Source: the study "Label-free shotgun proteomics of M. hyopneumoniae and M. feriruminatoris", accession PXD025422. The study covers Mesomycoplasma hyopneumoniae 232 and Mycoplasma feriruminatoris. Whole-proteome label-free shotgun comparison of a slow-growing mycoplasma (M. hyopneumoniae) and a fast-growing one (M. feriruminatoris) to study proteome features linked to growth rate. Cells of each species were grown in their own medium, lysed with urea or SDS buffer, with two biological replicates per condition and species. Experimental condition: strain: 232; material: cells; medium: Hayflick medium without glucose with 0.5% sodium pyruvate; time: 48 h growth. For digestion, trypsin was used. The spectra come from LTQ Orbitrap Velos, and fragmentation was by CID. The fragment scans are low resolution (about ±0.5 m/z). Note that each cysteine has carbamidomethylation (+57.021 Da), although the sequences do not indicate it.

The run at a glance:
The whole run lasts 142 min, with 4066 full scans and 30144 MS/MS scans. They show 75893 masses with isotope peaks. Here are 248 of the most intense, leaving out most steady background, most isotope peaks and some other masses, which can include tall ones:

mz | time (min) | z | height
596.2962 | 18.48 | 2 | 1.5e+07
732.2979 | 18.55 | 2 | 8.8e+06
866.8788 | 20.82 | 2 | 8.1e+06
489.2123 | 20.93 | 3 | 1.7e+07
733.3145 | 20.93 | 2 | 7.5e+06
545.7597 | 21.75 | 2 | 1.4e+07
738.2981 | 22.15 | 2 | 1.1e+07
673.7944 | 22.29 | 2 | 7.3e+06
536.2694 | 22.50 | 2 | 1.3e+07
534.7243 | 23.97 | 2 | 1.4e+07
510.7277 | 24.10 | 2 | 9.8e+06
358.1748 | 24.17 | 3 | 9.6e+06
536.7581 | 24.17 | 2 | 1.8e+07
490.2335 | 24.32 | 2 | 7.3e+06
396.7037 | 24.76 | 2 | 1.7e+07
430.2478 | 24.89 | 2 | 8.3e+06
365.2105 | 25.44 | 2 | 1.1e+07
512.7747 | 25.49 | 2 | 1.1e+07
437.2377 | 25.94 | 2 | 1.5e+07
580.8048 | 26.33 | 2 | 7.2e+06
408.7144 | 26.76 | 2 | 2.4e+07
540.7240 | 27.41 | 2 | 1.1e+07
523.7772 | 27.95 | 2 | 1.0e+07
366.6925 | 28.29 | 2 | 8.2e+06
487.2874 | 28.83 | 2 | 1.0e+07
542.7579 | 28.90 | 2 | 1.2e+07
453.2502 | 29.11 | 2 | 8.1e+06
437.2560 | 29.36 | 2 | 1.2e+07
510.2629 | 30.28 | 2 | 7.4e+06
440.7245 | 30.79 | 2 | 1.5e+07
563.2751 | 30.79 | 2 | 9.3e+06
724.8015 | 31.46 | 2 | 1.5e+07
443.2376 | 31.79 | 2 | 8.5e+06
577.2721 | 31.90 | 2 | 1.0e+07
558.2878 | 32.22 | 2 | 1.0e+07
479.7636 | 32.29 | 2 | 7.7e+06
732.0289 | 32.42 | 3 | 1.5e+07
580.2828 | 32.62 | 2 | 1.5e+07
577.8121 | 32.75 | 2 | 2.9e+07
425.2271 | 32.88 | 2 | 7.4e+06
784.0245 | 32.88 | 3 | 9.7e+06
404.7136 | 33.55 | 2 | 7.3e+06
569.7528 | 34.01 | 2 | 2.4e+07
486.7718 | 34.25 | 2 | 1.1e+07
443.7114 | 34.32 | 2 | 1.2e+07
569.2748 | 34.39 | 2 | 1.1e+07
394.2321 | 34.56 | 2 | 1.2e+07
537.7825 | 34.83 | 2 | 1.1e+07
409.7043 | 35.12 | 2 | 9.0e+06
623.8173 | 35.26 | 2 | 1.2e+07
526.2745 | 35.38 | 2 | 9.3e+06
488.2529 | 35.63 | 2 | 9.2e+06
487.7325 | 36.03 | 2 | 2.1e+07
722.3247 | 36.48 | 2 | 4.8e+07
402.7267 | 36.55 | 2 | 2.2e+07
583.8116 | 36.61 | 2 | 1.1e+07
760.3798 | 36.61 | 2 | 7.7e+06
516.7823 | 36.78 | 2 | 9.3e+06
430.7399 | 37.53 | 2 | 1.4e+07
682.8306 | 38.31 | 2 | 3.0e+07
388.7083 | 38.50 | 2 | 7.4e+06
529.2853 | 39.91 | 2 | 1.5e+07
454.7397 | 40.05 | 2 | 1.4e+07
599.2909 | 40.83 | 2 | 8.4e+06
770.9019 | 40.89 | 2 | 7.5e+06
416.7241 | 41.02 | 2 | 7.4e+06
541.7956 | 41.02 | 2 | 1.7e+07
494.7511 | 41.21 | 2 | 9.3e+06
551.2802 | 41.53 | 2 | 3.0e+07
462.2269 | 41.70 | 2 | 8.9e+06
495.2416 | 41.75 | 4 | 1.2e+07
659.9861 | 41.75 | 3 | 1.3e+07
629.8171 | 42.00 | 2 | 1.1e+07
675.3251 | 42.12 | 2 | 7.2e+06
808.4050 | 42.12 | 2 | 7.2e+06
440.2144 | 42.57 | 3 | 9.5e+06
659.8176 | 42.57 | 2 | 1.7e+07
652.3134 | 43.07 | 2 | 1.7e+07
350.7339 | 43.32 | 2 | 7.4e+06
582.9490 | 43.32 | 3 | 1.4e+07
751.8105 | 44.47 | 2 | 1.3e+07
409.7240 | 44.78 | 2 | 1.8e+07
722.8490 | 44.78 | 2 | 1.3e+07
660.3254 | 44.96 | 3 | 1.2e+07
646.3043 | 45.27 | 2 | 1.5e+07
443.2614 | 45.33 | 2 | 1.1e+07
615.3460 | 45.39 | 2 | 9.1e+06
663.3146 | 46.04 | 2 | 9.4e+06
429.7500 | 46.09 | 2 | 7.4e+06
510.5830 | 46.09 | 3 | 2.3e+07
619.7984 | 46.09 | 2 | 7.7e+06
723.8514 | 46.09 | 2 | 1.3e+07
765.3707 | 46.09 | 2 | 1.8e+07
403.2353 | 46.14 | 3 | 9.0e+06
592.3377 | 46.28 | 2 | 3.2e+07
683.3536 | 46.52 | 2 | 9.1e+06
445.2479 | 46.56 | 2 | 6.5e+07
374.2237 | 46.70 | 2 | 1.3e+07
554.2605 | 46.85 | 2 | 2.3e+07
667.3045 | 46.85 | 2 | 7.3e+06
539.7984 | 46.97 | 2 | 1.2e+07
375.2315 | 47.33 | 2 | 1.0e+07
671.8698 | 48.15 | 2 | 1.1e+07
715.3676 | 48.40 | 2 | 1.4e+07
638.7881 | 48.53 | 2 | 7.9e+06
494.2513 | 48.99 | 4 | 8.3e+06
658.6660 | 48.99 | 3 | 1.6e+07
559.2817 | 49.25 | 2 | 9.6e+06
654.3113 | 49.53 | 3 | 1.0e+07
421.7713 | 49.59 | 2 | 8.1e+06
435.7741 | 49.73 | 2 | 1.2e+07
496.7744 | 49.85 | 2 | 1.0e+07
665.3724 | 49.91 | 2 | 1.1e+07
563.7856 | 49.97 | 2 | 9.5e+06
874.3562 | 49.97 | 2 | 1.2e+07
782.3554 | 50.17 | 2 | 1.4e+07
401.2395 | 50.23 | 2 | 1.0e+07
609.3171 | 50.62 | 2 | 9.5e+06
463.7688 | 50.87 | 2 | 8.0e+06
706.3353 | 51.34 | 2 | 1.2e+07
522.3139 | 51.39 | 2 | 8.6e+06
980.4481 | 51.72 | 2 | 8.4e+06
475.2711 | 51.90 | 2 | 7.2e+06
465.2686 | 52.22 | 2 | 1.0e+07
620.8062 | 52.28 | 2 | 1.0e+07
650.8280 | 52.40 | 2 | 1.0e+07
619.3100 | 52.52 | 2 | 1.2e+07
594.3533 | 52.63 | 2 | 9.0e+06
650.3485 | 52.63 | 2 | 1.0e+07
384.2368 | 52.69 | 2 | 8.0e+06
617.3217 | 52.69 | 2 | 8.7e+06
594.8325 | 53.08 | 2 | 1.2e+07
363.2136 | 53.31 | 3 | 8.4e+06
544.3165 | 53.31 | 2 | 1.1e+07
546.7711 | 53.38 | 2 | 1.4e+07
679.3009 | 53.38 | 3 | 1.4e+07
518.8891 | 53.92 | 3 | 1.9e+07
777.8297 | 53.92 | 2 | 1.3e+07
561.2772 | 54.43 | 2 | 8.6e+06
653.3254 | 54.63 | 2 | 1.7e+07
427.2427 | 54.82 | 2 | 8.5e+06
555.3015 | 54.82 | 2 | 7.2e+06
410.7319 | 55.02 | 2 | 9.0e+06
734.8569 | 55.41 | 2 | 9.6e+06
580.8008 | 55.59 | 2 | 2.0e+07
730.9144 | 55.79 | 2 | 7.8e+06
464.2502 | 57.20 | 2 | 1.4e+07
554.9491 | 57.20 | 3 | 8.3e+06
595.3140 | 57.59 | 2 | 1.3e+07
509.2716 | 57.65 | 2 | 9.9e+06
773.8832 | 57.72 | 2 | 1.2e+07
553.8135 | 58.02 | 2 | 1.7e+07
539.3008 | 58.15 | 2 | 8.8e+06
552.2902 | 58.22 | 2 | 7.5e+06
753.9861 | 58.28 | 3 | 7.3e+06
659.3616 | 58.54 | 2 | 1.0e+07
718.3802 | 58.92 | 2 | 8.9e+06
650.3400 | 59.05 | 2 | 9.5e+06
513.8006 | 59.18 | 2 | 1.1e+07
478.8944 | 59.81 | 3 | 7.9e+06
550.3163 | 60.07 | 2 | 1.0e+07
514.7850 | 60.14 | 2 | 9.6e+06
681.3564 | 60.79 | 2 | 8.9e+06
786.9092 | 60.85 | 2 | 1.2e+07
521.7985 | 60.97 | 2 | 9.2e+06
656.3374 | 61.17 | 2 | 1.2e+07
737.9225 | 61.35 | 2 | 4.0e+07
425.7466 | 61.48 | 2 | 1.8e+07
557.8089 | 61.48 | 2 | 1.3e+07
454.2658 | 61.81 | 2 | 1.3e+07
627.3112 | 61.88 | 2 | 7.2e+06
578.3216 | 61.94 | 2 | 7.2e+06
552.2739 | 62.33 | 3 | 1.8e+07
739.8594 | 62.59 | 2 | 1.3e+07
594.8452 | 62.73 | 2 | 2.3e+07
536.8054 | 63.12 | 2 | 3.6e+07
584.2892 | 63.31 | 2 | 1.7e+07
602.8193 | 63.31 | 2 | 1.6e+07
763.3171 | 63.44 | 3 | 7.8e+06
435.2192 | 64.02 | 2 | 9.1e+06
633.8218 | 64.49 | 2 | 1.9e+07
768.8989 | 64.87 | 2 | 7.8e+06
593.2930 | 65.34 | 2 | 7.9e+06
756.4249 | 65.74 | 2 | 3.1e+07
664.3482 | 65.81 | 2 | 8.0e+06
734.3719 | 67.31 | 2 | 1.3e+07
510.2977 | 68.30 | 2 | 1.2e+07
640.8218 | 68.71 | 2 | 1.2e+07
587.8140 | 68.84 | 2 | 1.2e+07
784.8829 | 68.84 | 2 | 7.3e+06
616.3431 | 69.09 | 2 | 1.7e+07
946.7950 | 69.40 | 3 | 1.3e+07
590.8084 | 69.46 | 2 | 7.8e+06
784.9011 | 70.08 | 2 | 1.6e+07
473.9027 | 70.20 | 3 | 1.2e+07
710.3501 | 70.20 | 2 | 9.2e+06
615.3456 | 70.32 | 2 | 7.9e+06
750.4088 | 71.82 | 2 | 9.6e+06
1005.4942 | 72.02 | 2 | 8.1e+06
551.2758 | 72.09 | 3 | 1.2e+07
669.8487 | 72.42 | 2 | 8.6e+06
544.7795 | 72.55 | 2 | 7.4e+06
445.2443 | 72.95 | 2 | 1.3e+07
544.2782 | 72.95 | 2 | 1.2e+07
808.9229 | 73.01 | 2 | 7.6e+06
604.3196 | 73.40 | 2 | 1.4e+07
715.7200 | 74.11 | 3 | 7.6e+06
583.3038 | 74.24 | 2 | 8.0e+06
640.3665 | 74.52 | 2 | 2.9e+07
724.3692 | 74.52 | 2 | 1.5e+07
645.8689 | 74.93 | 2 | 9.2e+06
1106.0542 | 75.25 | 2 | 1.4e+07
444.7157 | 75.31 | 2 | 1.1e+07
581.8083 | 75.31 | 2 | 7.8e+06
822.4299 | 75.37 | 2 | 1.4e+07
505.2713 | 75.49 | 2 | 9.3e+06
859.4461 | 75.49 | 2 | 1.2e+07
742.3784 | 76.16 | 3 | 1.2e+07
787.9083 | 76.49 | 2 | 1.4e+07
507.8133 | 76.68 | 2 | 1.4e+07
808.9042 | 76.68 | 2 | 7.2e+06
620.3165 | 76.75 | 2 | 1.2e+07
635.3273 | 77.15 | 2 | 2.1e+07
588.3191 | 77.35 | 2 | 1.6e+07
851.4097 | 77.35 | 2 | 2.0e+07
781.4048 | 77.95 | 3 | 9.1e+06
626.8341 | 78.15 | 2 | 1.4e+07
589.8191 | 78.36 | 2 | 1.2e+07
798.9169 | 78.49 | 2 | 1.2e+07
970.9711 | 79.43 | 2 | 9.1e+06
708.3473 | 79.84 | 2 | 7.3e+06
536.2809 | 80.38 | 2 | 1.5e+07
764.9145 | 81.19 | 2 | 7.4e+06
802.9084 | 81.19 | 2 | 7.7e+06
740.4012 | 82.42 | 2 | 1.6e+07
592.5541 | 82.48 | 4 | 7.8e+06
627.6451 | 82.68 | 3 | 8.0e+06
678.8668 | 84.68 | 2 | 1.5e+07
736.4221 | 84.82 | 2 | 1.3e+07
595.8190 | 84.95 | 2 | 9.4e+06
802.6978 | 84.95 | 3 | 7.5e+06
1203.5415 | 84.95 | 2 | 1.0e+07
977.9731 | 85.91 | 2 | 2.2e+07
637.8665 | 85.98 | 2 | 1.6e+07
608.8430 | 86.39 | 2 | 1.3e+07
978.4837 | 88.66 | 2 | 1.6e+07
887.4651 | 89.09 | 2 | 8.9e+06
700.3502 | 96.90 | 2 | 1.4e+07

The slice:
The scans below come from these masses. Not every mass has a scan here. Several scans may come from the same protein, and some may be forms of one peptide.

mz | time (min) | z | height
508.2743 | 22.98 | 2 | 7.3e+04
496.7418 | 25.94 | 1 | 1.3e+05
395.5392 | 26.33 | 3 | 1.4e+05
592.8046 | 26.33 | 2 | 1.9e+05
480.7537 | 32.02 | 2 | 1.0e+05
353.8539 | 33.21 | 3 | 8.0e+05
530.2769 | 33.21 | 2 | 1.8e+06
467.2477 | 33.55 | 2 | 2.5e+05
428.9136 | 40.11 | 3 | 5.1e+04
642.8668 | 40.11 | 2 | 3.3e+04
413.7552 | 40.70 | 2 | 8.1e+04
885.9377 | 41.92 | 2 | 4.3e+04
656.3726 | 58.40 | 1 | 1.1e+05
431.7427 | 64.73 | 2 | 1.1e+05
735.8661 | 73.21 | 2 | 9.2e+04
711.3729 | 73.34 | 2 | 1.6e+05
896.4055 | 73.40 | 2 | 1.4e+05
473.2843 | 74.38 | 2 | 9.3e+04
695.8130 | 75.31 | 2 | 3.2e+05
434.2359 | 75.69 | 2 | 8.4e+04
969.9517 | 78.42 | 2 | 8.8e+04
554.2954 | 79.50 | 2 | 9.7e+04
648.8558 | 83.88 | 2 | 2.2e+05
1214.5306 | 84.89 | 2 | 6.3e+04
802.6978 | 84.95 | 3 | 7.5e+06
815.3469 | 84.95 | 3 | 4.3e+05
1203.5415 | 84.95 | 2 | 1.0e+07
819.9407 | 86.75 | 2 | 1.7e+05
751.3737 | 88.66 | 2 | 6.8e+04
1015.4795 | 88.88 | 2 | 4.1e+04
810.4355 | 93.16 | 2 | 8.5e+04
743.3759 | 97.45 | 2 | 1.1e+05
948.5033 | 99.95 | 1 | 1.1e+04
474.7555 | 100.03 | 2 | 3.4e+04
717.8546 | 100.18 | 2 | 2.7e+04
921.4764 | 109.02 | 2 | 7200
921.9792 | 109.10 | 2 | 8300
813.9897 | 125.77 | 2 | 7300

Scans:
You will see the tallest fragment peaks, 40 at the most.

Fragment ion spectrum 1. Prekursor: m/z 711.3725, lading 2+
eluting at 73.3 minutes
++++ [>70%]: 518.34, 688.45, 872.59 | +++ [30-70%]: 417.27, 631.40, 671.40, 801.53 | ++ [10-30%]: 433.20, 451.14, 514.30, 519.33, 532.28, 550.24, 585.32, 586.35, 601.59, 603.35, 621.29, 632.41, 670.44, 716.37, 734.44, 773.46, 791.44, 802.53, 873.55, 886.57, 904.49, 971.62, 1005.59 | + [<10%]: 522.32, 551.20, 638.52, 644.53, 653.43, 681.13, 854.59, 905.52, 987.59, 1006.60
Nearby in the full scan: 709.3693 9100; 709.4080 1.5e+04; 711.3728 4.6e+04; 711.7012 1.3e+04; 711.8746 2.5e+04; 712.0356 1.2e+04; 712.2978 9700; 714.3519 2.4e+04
Match: STDFVALGLTNQR (prob. 99%)
Protein: Glycerol kinase (glpK, Q600T4, Mesomycoplasma hyopneumoniae)
Fragment matches: 417.27 (y_3); 518.34 (y_4); 631.40 (y_5); 688.45 (y_6); 801.53 (y_7); 872.59 (y_8); 971.62 (y_9); 451.14 (b_4); 550.24 (b_5); 621.29 (b_6); 734.44 (b_7); 791.44 (b_8); 904.49 (b_9); 1005.59 (b_10); 670.44 (y_6-H2O); 671.40 (y_6-NH3); 433.20 (b_4-H2O); 532.28 (b_5-H2O); 603.35 (b_6-H2O); 716.37 (b_7-H2O); 773.46 (b_8-H2O); 886.57 (b_9-H2O); 987.59 (b_10-H2O); 522.32 (a_5); 519.33 (y_4 M+1); 551.20 (b_5 M+1); 632.41 (y_5 M+1); 802.53 (y_7 M+1); 873.55 (y_8 M+1); 905.52 (b_9 M+1); 1006.60 (b_10 M+1)

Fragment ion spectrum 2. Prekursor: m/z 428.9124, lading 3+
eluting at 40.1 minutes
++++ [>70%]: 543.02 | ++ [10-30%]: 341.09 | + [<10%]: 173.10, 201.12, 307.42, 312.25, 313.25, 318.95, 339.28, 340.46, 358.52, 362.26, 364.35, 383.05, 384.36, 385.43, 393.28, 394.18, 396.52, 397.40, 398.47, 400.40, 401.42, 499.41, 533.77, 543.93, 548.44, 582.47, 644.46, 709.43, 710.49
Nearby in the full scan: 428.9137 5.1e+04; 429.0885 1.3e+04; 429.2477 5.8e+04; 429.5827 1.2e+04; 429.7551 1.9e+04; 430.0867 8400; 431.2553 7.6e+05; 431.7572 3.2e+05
Match: SISQVEIQRPK (prob. 95%)
Protein: Glycerol kinase (glpK, Q600T4, Mesomycoplasma hyopneumoniae)
Fragment matches: 543.02 (y_9++); 201.12 (b_2); 173.10 (a_2)

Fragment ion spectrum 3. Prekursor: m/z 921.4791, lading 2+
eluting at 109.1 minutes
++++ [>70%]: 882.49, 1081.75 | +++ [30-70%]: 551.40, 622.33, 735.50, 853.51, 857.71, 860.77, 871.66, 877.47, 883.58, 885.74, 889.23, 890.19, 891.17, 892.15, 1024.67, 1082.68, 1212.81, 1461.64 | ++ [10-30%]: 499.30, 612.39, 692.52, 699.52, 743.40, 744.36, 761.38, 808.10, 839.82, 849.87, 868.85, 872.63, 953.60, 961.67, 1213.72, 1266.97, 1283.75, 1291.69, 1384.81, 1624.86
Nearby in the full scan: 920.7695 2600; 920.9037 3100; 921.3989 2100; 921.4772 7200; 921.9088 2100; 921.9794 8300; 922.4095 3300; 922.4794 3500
Match: NIETTAMGAAFLAGLYAK (prob. 99%)
Protein: Glycerol kinase (glpK, Q600T4, Mesomycoplasma hyopneumoniae)
Fragment matches: 551.40 (y_5); 622.33 (y_6); 735.50 (y_7); 882.49 (y_8); 953.60 (y_9); 1024.67 (y_10); 1081.75 (y_11); 1212.81 (y_12); 1283.75 (y_13); 1384.81 (y_14); 808.10 (y_16++); 761.38 (b_7); 889.23 (b_9); 1291.69 (b_13); 1461.64 (b_15); 1624.86 (b_16); 612.39 (b_6-H2O); 744.36 (b_7-NH3); 743.40 (b_7-H2O or y_15++); 883.58 (y_8 M+1); 1082.68 (y_11 M+1); 1213.72 (y_12 M+1)

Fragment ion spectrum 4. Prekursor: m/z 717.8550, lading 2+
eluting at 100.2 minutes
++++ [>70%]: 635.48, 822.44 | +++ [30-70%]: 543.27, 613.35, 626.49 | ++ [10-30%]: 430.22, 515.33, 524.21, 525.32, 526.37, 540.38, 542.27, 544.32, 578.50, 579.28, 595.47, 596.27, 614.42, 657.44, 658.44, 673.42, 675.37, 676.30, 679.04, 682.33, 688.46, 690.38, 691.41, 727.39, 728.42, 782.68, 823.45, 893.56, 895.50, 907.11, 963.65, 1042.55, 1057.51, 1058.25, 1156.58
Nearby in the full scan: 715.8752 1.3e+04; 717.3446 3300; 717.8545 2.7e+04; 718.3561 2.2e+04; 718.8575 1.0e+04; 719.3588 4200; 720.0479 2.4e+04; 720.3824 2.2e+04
Match: unassigned

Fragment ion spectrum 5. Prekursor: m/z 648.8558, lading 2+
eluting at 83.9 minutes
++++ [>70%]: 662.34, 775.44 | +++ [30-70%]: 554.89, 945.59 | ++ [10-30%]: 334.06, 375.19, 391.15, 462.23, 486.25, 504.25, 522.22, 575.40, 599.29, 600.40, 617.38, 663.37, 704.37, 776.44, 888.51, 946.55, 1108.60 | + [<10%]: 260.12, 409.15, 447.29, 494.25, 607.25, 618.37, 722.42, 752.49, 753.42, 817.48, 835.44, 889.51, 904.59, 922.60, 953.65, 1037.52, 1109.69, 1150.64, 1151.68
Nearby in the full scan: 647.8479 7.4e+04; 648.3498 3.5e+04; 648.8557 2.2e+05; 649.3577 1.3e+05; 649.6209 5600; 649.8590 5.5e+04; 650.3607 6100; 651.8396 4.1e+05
Match: STYGLISLSDIK (prob. 99%)
Protein: Endo-1,4-beta-glucanase (celM, Q601F0, Mesomycoplasma hyopneumoniae)
Fragment matches: 260.12 (y_2); 375.19 (y_3); 462.23 (y_4); 575.40 (y_5); 662.34 (y_6); 775.44 (y_7); 888.51 (y_8); 945.59 (y_9); 1108.60 (y_10); 554.89 (y_10++); 409.15 (b_4); 522.22 (b_5); 722.42 (b_7); 835.44 (b_8); 922.60 (b_9); 1037.52 (b_10); 1150.64 (b_11); 334.06 (b_3-H2O); 391.15 (b_4-H2O); 504.25 (b_5-H2O); 617.38 (b_6-H2O); 704.37 (b_7-H2O); 817.48 (b_8-H2O); 904.59 (b_9-H2O); 494.25 (a_5); 607.25 (a_6); 618.37 (b_6-H2O M+1); 663.37 (y_6 M+1); 776.44 (y_7 M+1); 889.51 (y_8 M+1); 946.55 (y_9 M+1); 1109.69 (y_10 M+1); 1151.68 (b_11 M+1)

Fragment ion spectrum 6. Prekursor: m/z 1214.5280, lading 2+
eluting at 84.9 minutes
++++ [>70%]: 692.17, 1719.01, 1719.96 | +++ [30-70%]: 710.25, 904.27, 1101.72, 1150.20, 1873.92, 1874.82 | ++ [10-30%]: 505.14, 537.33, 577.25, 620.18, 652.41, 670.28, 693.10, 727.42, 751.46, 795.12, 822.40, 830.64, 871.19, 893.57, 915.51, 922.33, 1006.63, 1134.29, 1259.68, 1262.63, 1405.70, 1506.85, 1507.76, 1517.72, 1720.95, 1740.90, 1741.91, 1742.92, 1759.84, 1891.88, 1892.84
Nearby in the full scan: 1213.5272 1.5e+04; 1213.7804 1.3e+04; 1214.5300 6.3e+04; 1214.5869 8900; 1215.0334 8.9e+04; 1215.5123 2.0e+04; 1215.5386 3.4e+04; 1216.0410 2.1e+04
Match: not identified

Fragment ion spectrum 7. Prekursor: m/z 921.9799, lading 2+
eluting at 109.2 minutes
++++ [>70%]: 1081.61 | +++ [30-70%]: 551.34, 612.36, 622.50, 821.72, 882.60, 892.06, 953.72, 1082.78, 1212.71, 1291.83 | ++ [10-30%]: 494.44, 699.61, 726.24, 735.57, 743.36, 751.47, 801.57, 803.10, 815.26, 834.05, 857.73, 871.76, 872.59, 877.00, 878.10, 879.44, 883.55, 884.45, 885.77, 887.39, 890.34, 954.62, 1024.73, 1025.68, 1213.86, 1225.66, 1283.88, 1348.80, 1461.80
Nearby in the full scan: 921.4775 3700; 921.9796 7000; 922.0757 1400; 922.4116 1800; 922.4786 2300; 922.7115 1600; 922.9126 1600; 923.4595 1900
Match: NIETTAMGAAFLAGLYAK isolated at M+1 (prob. 99%)
Protein: Glycerol kinase (glpK, Q600T4, Mesomycoplasma hyopneumoniae)
Fragment matches: 494.44 (y_4); 551.34 (y_5); 622.50 (y_6); 735.57 (y_7); 882.60 (y_8); 953.72 (y_9); 1024.73 (y_10); 1081.61 (y_11); 1212.71 (y_12); 1283.88 (y_13); 1291.83 (b_13); 1348.80 (b_14); 1461.80 (b_15); 612.36 (b_6-H2O); 801.57 (b_8-NH3); 743.36 (b_7-H2O or y_15++); 883.55 (y_8 M+1); 954.62 (y_9 M+1); 1082.78 (y_11 M+1); 1213.86 (y_12 M+1)

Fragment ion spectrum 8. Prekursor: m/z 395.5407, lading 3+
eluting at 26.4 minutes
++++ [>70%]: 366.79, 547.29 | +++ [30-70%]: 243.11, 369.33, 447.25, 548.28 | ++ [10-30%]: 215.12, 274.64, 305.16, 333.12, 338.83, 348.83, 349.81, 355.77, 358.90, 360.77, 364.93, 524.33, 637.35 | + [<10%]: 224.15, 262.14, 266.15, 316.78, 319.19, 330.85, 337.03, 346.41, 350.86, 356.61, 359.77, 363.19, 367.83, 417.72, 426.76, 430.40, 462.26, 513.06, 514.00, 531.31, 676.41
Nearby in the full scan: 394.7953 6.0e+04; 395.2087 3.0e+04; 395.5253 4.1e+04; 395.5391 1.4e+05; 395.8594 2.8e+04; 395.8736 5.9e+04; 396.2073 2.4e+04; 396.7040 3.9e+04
Match: VHATDITNASR (prob. 95%)
Protein: Glycerol kinase (glpK, Q600T4, Mesomycoplasma hyopneumoniae)
Fragment matches: 262.14 (y_2); 333.12 (y_3); 447.25 (y_4); 224.15 (y_4++); 274.64 (y_5++); 524.33 (b_5); 637.35 (b_6); 319.19 (b_6++); 426.76 (b_8++); 462.26 (b_9++); 531.31 (y_5-NH3); 360.77 (b_7-H2O++); 417.72 (b_8-H2O++)

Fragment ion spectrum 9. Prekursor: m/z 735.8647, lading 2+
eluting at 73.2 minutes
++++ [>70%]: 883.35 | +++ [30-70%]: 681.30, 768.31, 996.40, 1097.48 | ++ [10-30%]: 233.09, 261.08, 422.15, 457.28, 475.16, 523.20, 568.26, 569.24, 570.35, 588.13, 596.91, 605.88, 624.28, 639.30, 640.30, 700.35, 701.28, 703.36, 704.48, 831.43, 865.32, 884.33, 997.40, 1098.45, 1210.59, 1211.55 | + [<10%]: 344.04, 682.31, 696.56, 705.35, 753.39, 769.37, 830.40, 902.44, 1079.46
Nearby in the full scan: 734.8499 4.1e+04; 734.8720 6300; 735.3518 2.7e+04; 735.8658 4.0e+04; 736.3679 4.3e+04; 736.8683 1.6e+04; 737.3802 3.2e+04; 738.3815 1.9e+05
Match: FIITLDSGTTSCR (prob. 99%)
Protein: Glycerol kinase (glpK, Q600T4, Mesomycoplasma hyopneumoniae)
Fragment matches: 422.15 (y_3); 523.20 (y_4); 624.28 (y_5); 681.30 (y_6); 768.31 (y_7); 883.35 (y_8); 996.40 (y_9); 1097.48 (y_10); 1210.59 (y_11); 605.88 (y_11++); 261.08 (b_2); 475.16 (b_4); 703.36 (b_6); 865.32 (y_8-H2O); 1079.46 (y_10-H2O); 596.91 (y_11-H2O++); 457.28 (b_4-H2O); 570.35 (b_5-H2O); 830.40 (b_8-NH3); 233.09 (a_2); 682.31 (y_6 M+1); 769.37 (y_7 M+1); 884.33 (y_8 M+1); 997.40 (y_9 M+1); 1098.45 (y_10 M+1); 1211.55 (y_11 M+1)

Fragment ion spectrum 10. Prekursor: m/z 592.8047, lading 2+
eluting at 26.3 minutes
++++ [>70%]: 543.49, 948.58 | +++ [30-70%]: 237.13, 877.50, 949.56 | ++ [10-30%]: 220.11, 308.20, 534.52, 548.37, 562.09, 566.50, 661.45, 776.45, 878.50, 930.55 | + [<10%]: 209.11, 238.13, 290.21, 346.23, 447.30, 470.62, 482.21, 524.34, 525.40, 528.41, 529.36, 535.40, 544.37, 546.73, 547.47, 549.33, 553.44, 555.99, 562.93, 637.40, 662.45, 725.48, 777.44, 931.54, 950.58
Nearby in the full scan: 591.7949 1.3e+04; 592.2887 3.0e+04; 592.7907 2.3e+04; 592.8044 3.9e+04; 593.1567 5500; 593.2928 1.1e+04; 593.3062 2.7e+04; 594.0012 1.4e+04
The same neutral mass as scan 8, at another charge and at about the same time. Recurring here: scan 8's b_5, b_6 and y_4.
Match: VHATDITNASR (prob. 99%)
Protein: Glycerol kinase (glpK, Q600T4, Mesomycoplasma hyopneumoniae)
Fragment matches: 447.30 (y_4); 548.37 (y_5); 661.45 (y_6); 776.45 (y_7); 877.50 (y_8); 948.58 (y_9); 543.49 (y_10++); 237.13 (b_2); 308.20 (b_3); 524.34 (b_5); 637.40 (b_6); 930.55 (y_9-H2O); 534.52 (y_10-H2O++); 290.21 (b_3-H2O); 209.11 (a_2); 549.33 (y_5 M+1); 662.45 (y_6 M+1); 777.44 (y_7 M+1); 878.50 (y_8 M+1); 949.56 (y_9 M+1)

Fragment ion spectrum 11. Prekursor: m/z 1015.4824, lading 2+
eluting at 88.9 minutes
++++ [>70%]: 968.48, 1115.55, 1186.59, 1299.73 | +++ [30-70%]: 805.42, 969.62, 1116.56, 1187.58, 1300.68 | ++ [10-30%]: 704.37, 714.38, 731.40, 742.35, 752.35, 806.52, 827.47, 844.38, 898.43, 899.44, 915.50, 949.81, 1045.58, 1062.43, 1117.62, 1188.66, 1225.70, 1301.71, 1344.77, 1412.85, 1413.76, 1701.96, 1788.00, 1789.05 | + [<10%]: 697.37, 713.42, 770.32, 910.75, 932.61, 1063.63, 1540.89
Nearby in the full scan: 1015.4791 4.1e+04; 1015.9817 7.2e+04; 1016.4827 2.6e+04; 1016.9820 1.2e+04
Match: NQSCQILAFYTDEAEIK (prob. 99%)
Protein: Inhibitor of apoptosis-promoting Bax1 (mhp621, Q5ZZT6, Mesomycoplasma hyopneumoniae)
Fragment matches: 704.37 (y_6); 805.42 (y_7); 968.48 (y_8); 1115.55 (y_9); 1186.59 (y_10); 1299.73 (y_11); 1412.85 (y_12); 1540.89 (y_13); 1788.00 (y_15); 731.40 (b_6); 844.38 (b_7); 915.50 (b_8); 1062.43 (b_9); 1225.70 (b_10); 713.42 (b_6-H2O); 714.38 (b_6-NH3); 827.47 (b_7-NH3); 898.43 (b_8-NH3); 1045.58 (b_9-NH3); 806.52 (y_7 M+1); 899.44 (b_8-NH3 M+1); 969.62 (y_8 M+1); 1063.63 (b_9 M+1); 1116.56 (y_9 M+1); 1187.58 (y_10 M+1); 1300.68 (y_11 M+1); 1413.76 (y_12 M+1); 1789.05 (y_15 M+1)

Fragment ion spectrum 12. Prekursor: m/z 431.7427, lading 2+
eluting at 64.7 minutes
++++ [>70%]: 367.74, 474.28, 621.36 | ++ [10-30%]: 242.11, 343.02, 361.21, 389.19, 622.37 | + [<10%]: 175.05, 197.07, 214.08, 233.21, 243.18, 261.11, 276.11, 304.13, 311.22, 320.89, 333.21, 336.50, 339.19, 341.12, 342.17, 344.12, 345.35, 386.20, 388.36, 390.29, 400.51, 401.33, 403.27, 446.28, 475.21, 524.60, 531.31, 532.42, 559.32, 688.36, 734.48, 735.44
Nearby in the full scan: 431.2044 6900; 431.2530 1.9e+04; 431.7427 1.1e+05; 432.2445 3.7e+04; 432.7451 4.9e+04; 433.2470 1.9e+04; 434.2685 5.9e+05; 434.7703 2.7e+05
Match: GAIFGLER (prob. 99%)
Protein: Glycerol kinase (glpK, Q600T4, Mesomycoplasma hyopneumoniae)
Fragment matches: 175.05 (y_1); 304.13 (y_2); 474.28 (y_4); 621.36 (y_5); 311.22 (y_5++); 734.48 (y_6); 367.74 (y_6++); 403.27 (y_7++); 242.11 (b_3); 389.19 (b_4); 446.28 (b_5); 559.32 (b_6); 688.36 (b_7); 361.21 (a_4); 390.29 (b_4 M+1); 475.21 (y_4 M+1); 622.37 (y_5 M+1); 735.44 (y_6 M+1)

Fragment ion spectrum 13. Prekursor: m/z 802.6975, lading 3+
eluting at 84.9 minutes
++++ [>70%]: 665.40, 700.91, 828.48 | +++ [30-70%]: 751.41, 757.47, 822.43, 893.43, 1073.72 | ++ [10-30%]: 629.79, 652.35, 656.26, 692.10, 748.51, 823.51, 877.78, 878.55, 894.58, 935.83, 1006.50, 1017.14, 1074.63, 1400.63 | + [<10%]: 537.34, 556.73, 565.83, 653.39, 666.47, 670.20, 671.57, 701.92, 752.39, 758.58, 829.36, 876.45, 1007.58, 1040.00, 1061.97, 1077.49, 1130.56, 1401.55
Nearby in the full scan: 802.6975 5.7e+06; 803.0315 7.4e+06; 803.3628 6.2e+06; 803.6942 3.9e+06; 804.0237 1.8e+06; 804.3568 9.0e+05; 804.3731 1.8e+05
Match: EPACDDPDTEQAALAAVDYINK (prob. 90%)
Fragment matches: 537.34 (y_4); 652.35 (y_5); 751.41 (y_6); 822.43 (y_7); 893.43 (y_8); 1006.50 (y_9); 1077.49 (y_10); 629.79 (b_11++); 665.40 (b_12++); 1400.63 (b_13); 700.91 (b_13++); 757.47 (b_14++); 828.48 (b_16++); 877.78 (b_17++); 935.83 (b_18++); 1017.14 (b_19++); 1073.72 (b_20++); 876.45 (y_8-NH3); 670.20 (b_6-H2O); 656.26 (b_12-H2O++); 748.51 (b_14-H2O++); 565.83 (y_11-H2O++ or b_10++); 653.39 (y_5 M+1); 752.39 (y_6 M+1); 823.51 (y_7 M+1); 894.58 (y_8 M+1); 1007.58 (y_9 M+1); 1401.55 (b_13 M+1)

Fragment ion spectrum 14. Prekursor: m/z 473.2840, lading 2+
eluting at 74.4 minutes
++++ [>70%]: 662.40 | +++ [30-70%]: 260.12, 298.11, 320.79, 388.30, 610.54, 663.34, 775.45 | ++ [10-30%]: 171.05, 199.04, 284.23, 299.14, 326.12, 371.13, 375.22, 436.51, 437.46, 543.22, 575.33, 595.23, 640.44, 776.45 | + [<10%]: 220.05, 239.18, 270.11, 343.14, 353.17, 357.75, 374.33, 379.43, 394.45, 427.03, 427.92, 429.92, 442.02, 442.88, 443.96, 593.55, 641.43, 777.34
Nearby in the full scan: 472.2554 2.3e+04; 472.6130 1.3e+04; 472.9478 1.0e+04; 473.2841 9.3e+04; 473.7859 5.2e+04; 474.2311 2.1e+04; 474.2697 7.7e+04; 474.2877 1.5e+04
Relative to scan 5, the neutral mass is about 351.14 Da lighter. The peaks in common include scan 5's y_2, y_3, y_5, y_6 and y_7. Moved by the same mass: scan 5's b_5 to 171.05 (b_2 here), b_7 to 371.13 (b_4 here).
Match: GLISLSDIK (prob. 99%)
Protein: Endo-1,4-beta-glucanase (celM, Q601F0, Mesomycoplasma hyopneumoniae)
Fragment matches: 260.12 (y_2); 375.22 (y_3); 575.33 (y_5); 662.40 (y_6); 775.45 (y_7); 388.30 (y_7++); 171.05 (b_2); 284.23 (b_3); 371.13 (b_4); 353.17 (b_4-H2O); 343.14 (a_4); 663.34 (y_6 M+1); 776.45 (y_7 M+1)

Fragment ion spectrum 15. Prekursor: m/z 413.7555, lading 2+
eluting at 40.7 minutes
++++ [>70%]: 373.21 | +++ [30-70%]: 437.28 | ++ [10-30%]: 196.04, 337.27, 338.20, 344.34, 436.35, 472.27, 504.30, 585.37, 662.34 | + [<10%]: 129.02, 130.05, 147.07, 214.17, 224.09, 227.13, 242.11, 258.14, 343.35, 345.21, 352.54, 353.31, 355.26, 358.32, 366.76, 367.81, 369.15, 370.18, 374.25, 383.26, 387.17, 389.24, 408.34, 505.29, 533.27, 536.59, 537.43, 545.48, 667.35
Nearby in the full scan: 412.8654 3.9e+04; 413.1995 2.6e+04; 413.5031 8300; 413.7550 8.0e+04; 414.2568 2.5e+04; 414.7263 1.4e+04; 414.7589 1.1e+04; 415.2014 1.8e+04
Match: QILVPEK (prob. 70%) / none of these (prob. 30%)
Protein: Glycerol kinase (glpK, Q600T4, Mesomycoplasma hyopneumoniae), if the peptide is right
Fragment matches: 147.07 (y_1); 373.21 (y_3); 472.27 (y_4); 585.37 (y_5); 242.11 (b_2); 129.02 (y_1-H2O); 258.14 (y_2-H2O); 224.09 (b_2-H2O); 337.27 (b_3-H2O); 338.20 (b_3-NH3); 436.35 (b_4-H2O); 437.28 (b_4-NH3); 533.27 (b_5-H2O); 662.34 (b_6-H2O); 214.17 (a_2); 374.25 (y_3 M+1)

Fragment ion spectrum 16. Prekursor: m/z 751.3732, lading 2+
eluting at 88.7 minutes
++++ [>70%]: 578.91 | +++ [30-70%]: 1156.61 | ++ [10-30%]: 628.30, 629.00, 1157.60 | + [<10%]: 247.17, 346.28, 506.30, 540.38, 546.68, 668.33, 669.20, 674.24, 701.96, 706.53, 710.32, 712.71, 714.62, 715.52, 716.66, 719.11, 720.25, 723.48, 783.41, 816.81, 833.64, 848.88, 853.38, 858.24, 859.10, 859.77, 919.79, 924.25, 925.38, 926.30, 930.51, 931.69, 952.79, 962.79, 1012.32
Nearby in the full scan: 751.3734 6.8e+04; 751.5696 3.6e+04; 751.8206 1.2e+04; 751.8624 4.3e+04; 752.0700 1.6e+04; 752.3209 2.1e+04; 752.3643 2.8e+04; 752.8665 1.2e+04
Match: VFVPEFDQFM(+15.99)VK (prob. 99%)
Protein: Glycerol kinase (glpK, Q600T4, Mesomycoplasma hyopneumoniae)
Fragment matches: 540.38 (y_4); 668.33 (y_5); 783.41 (y_6); 930.51 (y_7); 1156.61 (y_9); 578.91 (y_9++); 628.30 (y_10++); 701.96 (y_11++); 247.17 (b_2); 346.28 (b_3); 931.69 (y_7 M+1); 1157.60 (y_9 M+1)

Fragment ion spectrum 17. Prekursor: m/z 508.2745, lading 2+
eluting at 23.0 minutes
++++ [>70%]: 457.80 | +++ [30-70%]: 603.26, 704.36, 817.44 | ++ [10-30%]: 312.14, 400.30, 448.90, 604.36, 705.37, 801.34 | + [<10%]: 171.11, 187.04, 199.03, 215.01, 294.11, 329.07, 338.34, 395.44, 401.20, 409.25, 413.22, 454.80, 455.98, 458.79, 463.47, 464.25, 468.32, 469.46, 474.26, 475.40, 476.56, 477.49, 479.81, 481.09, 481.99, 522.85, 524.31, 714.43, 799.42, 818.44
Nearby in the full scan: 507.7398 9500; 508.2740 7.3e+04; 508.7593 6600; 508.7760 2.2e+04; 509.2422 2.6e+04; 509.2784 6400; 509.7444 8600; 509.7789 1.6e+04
Match: TPLTEQQAK (prob. 99%)
Protein: Uncharacterized protein (mhp460, Q600J5, Mesomycoplasma hyopneumoniae)
Fragment matches: 474.26 (y_4); 603.26 (y_5); 704.36 (y_6); 817.44 (y_7); 409.25 (y_7++); 457.80 (y_8++); 199.03 (b_2); 312.14 (b_3); 413.22 (b_4); 329.07 (y_3-NH3); 799.42 (y_7-H2O); 400.30 (y_7-H2O++); 448.90 (y_8-H2O++); 294.11 (b_3-H2O); 524.31 (b_5-H2O); 171.11 (a_2); 604.36 (y_5 M+1); 705.37 (y_6 M+1); 818.44 (y_7 M+1)

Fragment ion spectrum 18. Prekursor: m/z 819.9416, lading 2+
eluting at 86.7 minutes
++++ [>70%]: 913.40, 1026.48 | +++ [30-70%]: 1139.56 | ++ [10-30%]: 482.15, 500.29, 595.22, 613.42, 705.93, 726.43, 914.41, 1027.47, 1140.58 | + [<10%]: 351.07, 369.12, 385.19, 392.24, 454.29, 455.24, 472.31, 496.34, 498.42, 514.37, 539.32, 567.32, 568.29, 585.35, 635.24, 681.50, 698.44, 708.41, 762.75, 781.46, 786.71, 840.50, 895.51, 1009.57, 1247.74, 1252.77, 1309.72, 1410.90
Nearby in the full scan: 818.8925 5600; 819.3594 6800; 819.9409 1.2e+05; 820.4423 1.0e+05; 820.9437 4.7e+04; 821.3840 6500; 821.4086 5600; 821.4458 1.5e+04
Match: EVTGLIINPYFSGTK (prob. 99%)
Protein: Glycerol kinase (glpK, Q600T4, Mesomycoplasma hyopneumoniae)
Fragment matches: 392.24 (y_4); 539.32 (y_5); 913.40 (y_8); 1026.48 (y_9); 1139.56 (y_10); 1252.77 (y_11); 1309.72 (y_12); 1410.90 (y_13); 705.93 (y_13++); 500.29 (b_5); 613.42 (b_6); 726.43 (b_7); 840.50 (b_8); 1247.74 (b_11); 781.46 (y_7-H2O); 895.51 (y_8-H2O); 1009.57 (y_9-NH3); 369.12 (b_4-H2O); 482.15 (b_5-H2O); 595.22 (b_6-H2O); 708.41 (b_7-H2O); 472.31 (a_5); 585.35 (a_6); 698.44 (a_7); 914.41 (y_8 M+1); 1027.47 (y_9 M+1); 1140.58 (y_10 M+1)

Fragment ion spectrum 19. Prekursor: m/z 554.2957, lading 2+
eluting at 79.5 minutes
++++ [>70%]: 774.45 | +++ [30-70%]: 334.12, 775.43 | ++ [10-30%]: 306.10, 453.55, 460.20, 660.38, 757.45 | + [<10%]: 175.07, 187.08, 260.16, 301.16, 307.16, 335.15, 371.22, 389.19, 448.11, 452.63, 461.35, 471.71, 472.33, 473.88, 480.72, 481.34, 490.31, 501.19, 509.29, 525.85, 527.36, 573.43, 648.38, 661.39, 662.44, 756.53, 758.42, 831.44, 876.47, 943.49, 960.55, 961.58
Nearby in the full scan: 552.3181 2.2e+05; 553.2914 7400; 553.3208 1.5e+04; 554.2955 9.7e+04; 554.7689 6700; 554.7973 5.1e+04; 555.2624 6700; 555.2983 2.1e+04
Match: FWNSLAELK (prob. 99%)
Protein: Glycerol kinase (glpK, Q600T4, Mesomycoplasma hyopneumoniae)
Fragment matches: 260.16 (y_2); 389.19 (y_3); 460.20 (y_4); 573.43 (y_5); 660.38 (y_6); 774.45 (y_7); 960.55 (y_8); 480.72 (y_8++); 334.12 (b_2); 448.11 (b_3); 648.38 (b_5); 371.22 (y_3-H2O); 757.45 (y_7-NH3); 831.44 (b_7-NH3); 306.10 (a_2); 461.35 (y_4 M+1); 661.39 (y_6 M+1); 758.42 (y_7-NH3 M+1); 775.43 (y_7 M+1)

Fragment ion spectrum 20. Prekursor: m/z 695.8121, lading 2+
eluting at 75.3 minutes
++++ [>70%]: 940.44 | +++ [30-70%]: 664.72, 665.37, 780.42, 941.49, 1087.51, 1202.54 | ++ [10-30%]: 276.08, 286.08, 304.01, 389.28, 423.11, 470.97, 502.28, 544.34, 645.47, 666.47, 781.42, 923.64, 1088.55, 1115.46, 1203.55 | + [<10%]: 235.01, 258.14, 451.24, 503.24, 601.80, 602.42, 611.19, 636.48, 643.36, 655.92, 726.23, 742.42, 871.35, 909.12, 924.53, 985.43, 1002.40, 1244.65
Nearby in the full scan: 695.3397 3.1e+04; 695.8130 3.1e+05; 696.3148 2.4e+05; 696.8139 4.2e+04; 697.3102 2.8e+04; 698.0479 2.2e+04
Match: TSDFCDYLIEK (prob. 99%)
Protein: Glycerol kinase (glpK, Q600T4, Mesomycoplasma hyopneumoniae)
Fragment matches: 389.28 (y_3); 502.28 (y_4); 665.37 (y_5); 780.42 (y_6); 940.44 (y_7); 470.97 (y_7++); 1087.51 (y_8); 544.34 (y_8++); 1202.54 (y_9); 601.80 (y_9++); 645.47 (y_10++); 304.01 (b_3); 451.24 (b_4); 611.19 (b_5); 726.23 (b_6); 1002.40 (b_8); 1115.46 (b_9); 1244.65 (b_10); 258.14 (y_2-H2O); 636.48 (y_10-H2O++); 286.08 (b_3-H2O); 871.35 (b_7-H2O); 985.43 (b_8-NH3); 423.11 (a_4); 276.08 (a_3 or y_2); 503.24 (y_4 M+1); 666.47 (y_5 M+1); 781.42 (y_6 M+1); 941.49 (y_7 M+1); 1088.55 (y_8 M+1); 1203.55 (y_9 M+1)

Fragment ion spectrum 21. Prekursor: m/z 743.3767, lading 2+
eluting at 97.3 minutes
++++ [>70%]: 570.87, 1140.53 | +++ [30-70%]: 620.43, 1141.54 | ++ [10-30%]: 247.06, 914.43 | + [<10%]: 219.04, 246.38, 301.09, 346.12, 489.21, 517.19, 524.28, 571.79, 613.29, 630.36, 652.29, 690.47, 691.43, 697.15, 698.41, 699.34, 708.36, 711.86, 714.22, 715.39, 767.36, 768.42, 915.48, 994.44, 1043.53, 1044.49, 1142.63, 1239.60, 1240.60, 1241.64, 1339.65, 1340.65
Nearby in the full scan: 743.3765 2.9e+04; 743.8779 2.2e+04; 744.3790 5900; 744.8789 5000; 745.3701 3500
Relative to scan 16, this peptide measures about 15.99 Da lighter. Recurring here: scan 16's b_2 and b_3. Moved by the same mass: scan 16's y_4 to 524.28, y_5 to 652.29, y_6 to 767.36, y_7 to 914.43, y_9 to 1140.53.
Match: VFVPEFDQFMVK (prob. 99%)
Protein: Glycerol kinase (glpK, Q600T4, Mesomycoplasma hyopneumoniae)
Fragment matches: 524.28 (y_4); 652.29 (y_5); 767.36 (y_6); 914.43 (y_7); 1043.53 (y_8); 1140.53 (y_9); 570.87 (y_9++); 1239.60 (y_10); 620.43 (y_10++); 247.06 (b_2); 346.12 (b_3); 1240.60 (b_10); 1339.65 (b_11); 219.04 (a_2); 768.42 (y_6 M+1); 915.48 (y_7 M+1); 1044.49 (y_8 M+1); 1141.54 (y_9 M+1); 1241.64 (b_10 M+1); 1340.65 (b_11 M+1)

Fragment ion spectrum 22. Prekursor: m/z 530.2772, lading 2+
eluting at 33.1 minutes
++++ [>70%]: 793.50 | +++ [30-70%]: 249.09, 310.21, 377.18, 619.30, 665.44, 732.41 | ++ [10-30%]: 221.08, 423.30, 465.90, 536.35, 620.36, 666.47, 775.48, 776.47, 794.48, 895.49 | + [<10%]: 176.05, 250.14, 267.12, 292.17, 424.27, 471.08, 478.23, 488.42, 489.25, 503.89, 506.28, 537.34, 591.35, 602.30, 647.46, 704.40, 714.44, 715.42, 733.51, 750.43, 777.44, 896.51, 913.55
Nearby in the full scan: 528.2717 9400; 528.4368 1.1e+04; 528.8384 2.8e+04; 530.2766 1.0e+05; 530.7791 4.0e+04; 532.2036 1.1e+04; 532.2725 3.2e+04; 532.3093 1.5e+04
Match: EHQELIYK (prob. 99%)
Protein: Endo-1,4-beta-glucanase (celM, Q601F0, Mesomycoplasma hyopneumoniae)
Fragment matches: 310.21 (y_2); 423.30 (y_3); 536.35 (y_4); 665.44 (y_5); 793.50 (y_6); 465.90 (y_7++); 267.12 (b_2); 750.43 (b_6); 292.17 (y_2-H2O); 647.46 (y_5-H2O); 775.48 (y_6-H2O); 776.47 (y_6-NH3); 249.09 (b_2-H2O); 377.18 (b_3-H2O); 506.28 (b_4-H2O); 619.30 (b_5-H2O); 732.41 (b_6-H2O); 895.49 (b_7-H2O); 424.27 (y_3 M+1); 537.34 (y_4 M+1); 620.36 (b_5-H2O M+1); 666.47 (y_5 M+1); 733.51 (b_6-H2O M+1); 777.44 (y_6-NH3 M+1); 794.48 (y_6 M+1)

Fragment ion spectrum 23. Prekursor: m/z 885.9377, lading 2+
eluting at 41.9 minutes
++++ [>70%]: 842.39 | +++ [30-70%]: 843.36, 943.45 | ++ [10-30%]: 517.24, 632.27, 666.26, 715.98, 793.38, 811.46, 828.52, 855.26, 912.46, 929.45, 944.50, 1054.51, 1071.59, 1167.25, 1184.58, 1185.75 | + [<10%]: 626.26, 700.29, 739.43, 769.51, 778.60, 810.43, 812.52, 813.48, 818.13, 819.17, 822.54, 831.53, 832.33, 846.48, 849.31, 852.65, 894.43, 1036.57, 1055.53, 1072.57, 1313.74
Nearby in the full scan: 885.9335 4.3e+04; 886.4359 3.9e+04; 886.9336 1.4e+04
Match: TNNQEIQTPIDQNQK (prob. 99%)
Protein: Uncharacterized protein (mhp460, Q600J5, Mesomycoplasma hyopneumoniae)
Fragment matches: 517.24 (y_4); 632.27 (y_5); 842.39 (y_7); 943.45 (y_8); 1071.59 (y_9); 1184.58 (y_10); 1313.74 (y_11); 778.60 (y_13++); 700.29 (b_6); 929.45 (b_8); 1054.51 (y_9-NH3); 769.51 (y_13-H2O++); 810.43 (b_7-H2O); 912.46 (b_8-NH3); 843.36 (y_7 M+1); 944.50 (y_8 M+1); 1055.53 (y_9-NH3 M+1); 1072.57 (y_9 M+1); 1185.75 (y_10 M+1)

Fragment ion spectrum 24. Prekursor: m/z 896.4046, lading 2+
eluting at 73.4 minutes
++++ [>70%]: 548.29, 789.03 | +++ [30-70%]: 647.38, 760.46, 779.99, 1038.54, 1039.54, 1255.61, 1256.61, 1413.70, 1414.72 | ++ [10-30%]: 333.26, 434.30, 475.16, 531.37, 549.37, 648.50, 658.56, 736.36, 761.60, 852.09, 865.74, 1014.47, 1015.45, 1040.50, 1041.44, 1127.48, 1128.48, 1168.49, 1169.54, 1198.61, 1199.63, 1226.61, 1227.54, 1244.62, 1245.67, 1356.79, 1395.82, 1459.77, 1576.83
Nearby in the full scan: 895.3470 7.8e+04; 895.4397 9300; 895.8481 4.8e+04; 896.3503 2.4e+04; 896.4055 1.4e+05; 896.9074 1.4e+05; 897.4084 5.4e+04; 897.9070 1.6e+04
Match: NTYGTGCFMLVNTGEK (prob. 99%)
Protein: Glycerol kinase (glpK, Q600T4, Mesomycoplasma hyopneumoniae)
Fragment matches: 333.26 (y_3); 434.30 (y_4); 548.29 (y_5); 647.38 (y_6); 760.46 (y_7); 1038.54 (y_9); 1198.61 (y_10); 1255.61 (y_11); 1356.79 (y_12); 1413.70 (y_13); 1576.83 (y_14); 789.03 (y_14++); 1244.62 (b_11); 1459.77 (b_13); 531.37 (y_5-NH3); 779.99 (y_14-H2O++); 736.36 (b_7-H2O); 1014.47 (b_9-H2O); 1015.45 (b_9-NH3); 1127.48 (b_10-H2O); 1128.48 (b_10-NH3); 1226.61 (b_11-H2O); 1227.54 (b_11-NH3); 549.37 (y_5 M+1); 648.50 (y_6 M+1); 761.60 (y_7 M+1); 1039.54 (y_9 M+1); 1199.63 (y_10 M+1); 1256.61 (y_11 M+1); 1414.72 (y_13 M+1)

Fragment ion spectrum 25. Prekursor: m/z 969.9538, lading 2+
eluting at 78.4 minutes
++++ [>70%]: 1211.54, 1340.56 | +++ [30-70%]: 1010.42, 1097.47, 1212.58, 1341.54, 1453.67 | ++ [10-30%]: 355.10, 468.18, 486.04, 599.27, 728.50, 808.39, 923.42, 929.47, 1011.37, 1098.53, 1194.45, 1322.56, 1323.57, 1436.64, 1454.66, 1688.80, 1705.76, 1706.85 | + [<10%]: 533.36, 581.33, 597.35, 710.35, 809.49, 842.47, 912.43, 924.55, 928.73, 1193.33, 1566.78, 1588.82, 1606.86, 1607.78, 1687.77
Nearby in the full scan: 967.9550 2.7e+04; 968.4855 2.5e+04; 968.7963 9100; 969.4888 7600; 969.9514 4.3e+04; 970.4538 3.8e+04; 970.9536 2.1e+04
Match: DGLSLIENSSDCDSLVSK (prob. 99%)
Protein: Glycerol kinase (glpK, Q600T4, Mesomycoplasma hyopneumoniae)
Fragment matches: 533.36 (y_5); 808.39 (y_7); 923.42 (y_8); 1010.42 (y_9); 1097.47 (y_10); 1211.54 (y_11); 1340.56 (y_12); 1453.67 (y_13); 1566.78 (y_14); 599.27 (b_6); 728.50 (b_7); 842.47 (b_8); 929.47 (b_9); 1606.86 (b_15); 1705.76 (b_16); 1194.45 (y_11-NH3); 597.35 (y_11-H2O++); 1322.56 (y_12-H2O); 1323.57 (y_12-NH3); 1436.64 (y_13-NH3); 355.10 (b_4-H2O); 468.18 (b_5-H2O); 581.33 (b_6-H2O); 710.35 (b_7-H2O); 1588.82 (b_15-H2O); 1687.77 (b_16-H2O); 1688.80 (b_16-NH3); 912.43 (b_9-NH3 or y_17++); 809.49 (y_7 M+1); 924.55 (y_8 M+1); 1011.37 (y_9 M+1); 1098.53 (y_10 M+1); 1212.58 (y_11 M+1); 1341.54 (y_12 M+1); 1454.66 (y_13 M+1); 1607.78 (b_15 M+1); 1706.85 (b_16 M+1)

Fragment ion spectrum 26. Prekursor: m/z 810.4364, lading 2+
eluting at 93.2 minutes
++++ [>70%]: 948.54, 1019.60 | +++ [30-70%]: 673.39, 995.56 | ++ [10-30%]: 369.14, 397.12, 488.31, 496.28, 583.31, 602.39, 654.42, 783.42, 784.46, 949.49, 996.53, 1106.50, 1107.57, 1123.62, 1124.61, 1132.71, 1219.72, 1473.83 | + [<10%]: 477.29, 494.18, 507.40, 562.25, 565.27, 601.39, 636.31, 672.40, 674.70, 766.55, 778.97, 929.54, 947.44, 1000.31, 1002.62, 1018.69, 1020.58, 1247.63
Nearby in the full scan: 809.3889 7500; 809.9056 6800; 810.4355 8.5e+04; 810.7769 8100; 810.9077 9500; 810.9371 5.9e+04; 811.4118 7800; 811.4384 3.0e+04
Match: ASLESIAFQANDLIK (prob. 99%)
Protein: Glycerol kinase (glpK, Q600T4, Mesomycoplasma hyopneumoniae)
Fragment matches: 602.39 (y_5); 673.39 (y_6); 948.54 (y_8); 1019.60 (y_9); 1132.71 (y_10); 1219.72 (y_11); 674.70 (y_12++); 601.39 (b_6); 672.40 (b_7); 947.44 (b_9); 1018.69 (b_10); 1247.63 (b_12); 1473.83 (b_14); 783.42 (y_7-H2O); 784.46 (y_7-NH3); 1002.62 (y_9-NH3); 583.31 (b_6-H2O); 654.42 (b_7-H2O); 929.54 (b_9-H2O); 488.31 (b_5 or y_4); 949.49 (y_8 M+1); 1020.58 (y_9 M+1)

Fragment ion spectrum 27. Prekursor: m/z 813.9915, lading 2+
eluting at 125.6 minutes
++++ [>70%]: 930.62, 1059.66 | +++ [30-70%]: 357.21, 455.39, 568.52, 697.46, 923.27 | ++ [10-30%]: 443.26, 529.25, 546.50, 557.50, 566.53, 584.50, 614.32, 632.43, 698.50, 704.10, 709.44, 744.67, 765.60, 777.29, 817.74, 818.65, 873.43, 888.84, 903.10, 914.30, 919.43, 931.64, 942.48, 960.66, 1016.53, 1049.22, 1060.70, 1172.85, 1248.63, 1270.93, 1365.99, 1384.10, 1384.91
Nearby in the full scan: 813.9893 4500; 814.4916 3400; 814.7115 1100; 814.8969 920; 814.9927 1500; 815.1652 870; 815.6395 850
Match: ILDLLEIPYSILPK (prob. 99%)
Protein: Glycerol kinase (glpK, Q600T4, Mesomycoplasma hyopneumoniae)
Fragment matches: 357.21 (y_3); 557.50 (y_5); 817.74 (y_7); 930.62 (y_8); 1059.66 (y_9); 1172.85 (y_10); 455.39 (b_4); 568.52 (b_5); 697.46 (b_6); 1270.93 (b_11); 1384.10 (b_12); 1365.99 (b_12-H2O); 698.50 (b_6 M+1); 818.65 (y_7 M+1); 931.64 (y_8 M+1); 1060.70 (y_9 M+1)

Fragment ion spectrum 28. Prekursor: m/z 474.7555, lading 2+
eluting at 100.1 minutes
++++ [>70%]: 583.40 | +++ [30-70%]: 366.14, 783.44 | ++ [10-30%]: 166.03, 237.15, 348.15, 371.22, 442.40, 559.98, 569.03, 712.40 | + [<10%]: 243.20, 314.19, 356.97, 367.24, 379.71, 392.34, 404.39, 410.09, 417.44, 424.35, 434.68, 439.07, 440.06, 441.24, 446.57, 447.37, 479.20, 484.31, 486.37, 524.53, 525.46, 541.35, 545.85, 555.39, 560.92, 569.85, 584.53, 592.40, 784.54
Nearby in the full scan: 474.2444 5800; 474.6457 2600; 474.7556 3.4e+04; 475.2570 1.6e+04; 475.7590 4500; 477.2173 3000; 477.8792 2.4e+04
Match: AAVDLIEAF (prob. 99%)
Protein: Endo-1,4-beta-glucanase (celM, Q601F0, Mesomycoplasma hyopneumoniae)
Fragment matches: 166.03 (y_1); 237.15 (y_2); 366.14 (y_3); 479.20 (y_4); 592.40 (y_5); 583.40 (b_6); 712.40 (b_7); 783.44 (b_8); 348.15 (y_3-H2O); 555.39 (a_6); 367.24 (y_3 M+1); 584.53 (b_6 M+1); 784.54 (b_8 M+1)

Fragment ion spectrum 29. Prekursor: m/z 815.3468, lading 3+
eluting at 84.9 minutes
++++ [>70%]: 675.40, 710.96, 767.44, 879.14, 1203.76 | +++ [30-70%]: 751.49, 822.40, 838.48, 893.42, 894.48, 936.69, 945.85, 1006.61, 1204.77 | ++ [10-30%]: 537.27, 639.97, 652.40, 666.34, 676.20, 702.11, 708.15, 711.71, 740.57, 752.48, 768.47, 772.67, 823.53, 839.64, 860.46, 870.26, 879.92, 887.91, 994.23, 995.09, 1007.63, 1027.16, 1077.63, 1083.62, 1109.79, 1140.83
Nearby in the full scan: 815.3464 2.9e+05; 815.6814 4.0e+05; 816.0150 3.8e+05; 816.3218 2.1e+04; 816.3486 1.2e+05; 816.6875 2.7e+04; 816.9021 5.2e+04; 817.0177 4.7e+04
Match: unknown

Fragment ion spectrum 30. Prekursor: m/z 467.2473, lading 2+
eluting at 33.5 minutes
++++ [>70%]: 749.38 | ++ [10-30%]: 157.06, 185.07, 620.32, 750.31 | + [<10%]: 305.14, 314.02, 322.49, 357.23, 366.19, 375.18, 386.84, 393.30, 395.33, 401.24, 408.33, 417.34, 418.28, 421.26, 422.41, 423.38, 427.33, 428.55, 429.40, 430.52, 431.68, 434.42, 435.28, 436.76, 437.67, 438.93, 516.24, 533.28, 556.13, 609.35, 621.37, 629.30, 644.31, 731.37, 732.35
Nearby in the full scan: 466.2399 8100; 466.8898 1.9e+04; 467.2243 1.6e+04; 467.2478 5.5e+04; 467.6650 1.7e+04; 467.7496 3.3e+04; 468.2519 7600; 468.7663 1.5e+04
Match: AIESDLGTK (prob. 99%)
Protein: Glycerol kinase (glpK, Q600T4, Mesomycoplasma hyopneumoniae)
Fragment matches: 305.14 (y_3); 418.28 (y_4); 533.28 (y_5); 620.32 (y_6); 749.38 (y_7); 375.18 (y_7++); 431.68 (y_8++); 185.07 (b_2); 314.02 (b_3); 731.37 (y_7-H2O); 157.06 (a_2); 621.37 (y_6 M+1); 750.31 (y_7 M+1)

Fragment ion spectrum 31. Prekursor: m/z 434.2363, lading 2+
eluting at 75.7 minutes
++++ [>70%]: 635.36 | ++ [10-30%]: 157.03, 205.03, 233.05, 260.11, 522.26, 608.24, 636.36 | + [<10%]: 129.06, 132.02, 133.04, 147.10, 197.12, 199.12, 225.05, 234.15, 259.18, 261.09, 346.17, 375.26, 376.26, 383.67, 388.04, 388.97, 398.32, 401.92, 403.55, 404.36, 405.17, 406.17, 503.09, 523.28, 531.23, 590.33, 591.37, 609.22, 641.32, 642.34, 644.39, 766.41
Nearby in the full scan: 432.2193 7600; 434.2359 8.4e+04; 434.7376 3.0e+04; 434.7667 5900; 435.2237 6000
Match: TMLFDIK (prob. 99%)
Protein: Glycerol kinase (glpK, Q600T4, Mesomycoplasma hyopneumoniae)
Fragment matches: 147.10 (y_1); 260.11 (y_2); 375.26 (y_3); 522.26 (y_4); 635.36 (y_5); 766.41 (y_6); 383.67 (y_6++); 233.05 (b_2); 346.17 (b_3); 608.24 (b_5); 205.03 (a_2); 523.28 (y_4 M+1); 609.22 (b_5 M+1); 636.36 (y_5 M+1)

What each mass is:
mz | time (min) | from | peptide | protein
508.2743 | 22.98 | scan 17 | TPLTEQQAK | mhp460
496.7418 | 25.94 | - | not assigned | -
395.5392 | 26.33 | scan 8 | VHATDITNASR | glpK
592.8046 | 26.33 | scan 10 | VHATDITNASR | glpK
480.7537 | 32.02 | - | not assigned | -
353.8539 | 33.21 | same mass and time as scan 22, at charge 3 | EHQELIYK | celM
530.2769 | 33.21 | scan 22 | EHQELIYK | celM
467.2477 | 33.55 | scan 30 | AIESDLGTK | glpK
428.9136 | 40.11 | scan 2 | SISQVEIQRPK | glpK
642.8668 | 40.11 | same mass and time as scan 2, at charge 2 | SISQVEIQRPK | glpK
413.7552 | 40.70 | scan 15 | QILVPEK (uncertain) | glpK, if the peptide is right
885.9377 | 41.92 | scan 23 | TNNQEIQTPIDQNQK | mhp460
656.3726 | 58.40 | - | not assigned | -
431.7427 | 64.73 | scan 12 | GAIFGLER | glpK
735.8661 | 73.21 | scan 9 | FIITLDSGTTSCR | glpK
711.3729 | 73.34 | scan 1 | STDFVALGLTNQR | glpK
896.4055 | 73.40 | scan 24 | NTYGTGCFMLVNTGEK | glpK
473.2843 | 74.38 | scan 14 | GLISLSDIK | celM
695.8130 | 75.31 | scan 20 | TSDFCDYLIEK | glpK
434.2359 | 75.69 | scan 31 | TMLFDIK | glpK
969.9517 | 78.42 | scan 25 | DGLSLIENSSDCDSLVSK | glpK
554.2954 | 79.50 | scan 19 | FWNSLAELK | glpK
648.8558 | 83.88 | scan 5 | STYGLISLSDIK | celM
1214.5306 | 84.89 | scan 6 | not assigned | -
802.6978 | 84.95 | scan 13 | EPACDDPDTEQAALAAVDYINK | -
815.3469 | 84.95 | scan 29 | not assigned | -
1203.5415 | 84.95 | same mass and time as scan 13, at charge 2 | EPACDDPDTEQAALAAVDYINK | -
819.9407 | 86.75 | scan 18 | EVTGLIINPYFSGTK | glpK
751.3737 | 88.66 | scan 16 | VFVPEFDQFM(+15.99)VK | glpK
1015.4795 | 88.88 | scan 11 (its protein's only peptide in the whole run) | NQSCQILAFYTDEAEIK | mhp621 (rests on one peptide)
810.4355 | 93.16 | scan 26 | ASLESIAFQANDLIK | glpK
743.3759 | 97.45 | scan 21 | VFVPEFDQFMVK | glpK
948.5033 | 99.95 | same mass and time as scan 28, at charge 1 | AAVDLIEAF | celM
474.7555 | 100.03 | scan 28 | AAVDLIEAF | celM
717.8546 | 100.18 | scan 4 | not assigned | -
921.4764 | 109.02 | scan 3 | NIETTAMGAAFLAGLYAK | glpK
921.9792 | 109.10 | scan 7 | NIETTAMGAAFLAGLYAK isolated at M+1 | glpK
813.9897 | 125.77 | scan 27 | ILDLLEIPYSILPK | glpK

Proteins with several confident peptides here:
- Scans 1, 2, 3, 7, 8, 9, 10, 12, 16, 18, 19, 20, 21, 24, 25, 26, 27, 30 and 31: 16 peptides of Glycerol kinase (glpK, Q600T4, Mesomycoplasma hyopneumoniae). These scans cover residues 9-21, 75-87, 112-122, 130-144, 182-199, 207-220, 270-285, 326-343, 371-378, 388-411, 433-470 and 478-489 of its 510 residues. Scan 15 may belong here too.
- Scans 5, 14, 22 and 28: 4 peptides of Endo-1,4-beta-glucanase (celM, Q601F0, Mesomycoplasma hyopneumoniae). These scans cover residues 321-341 and 349-356 of its 356 residues.
- Scans 17 and 23: 2 peptides of Uncharacterized protein (mhp460, Q600J5, Mesomycoplasma hyopneumoniae). These scans cover residues 310-324 and 384-392 of its 464 residues.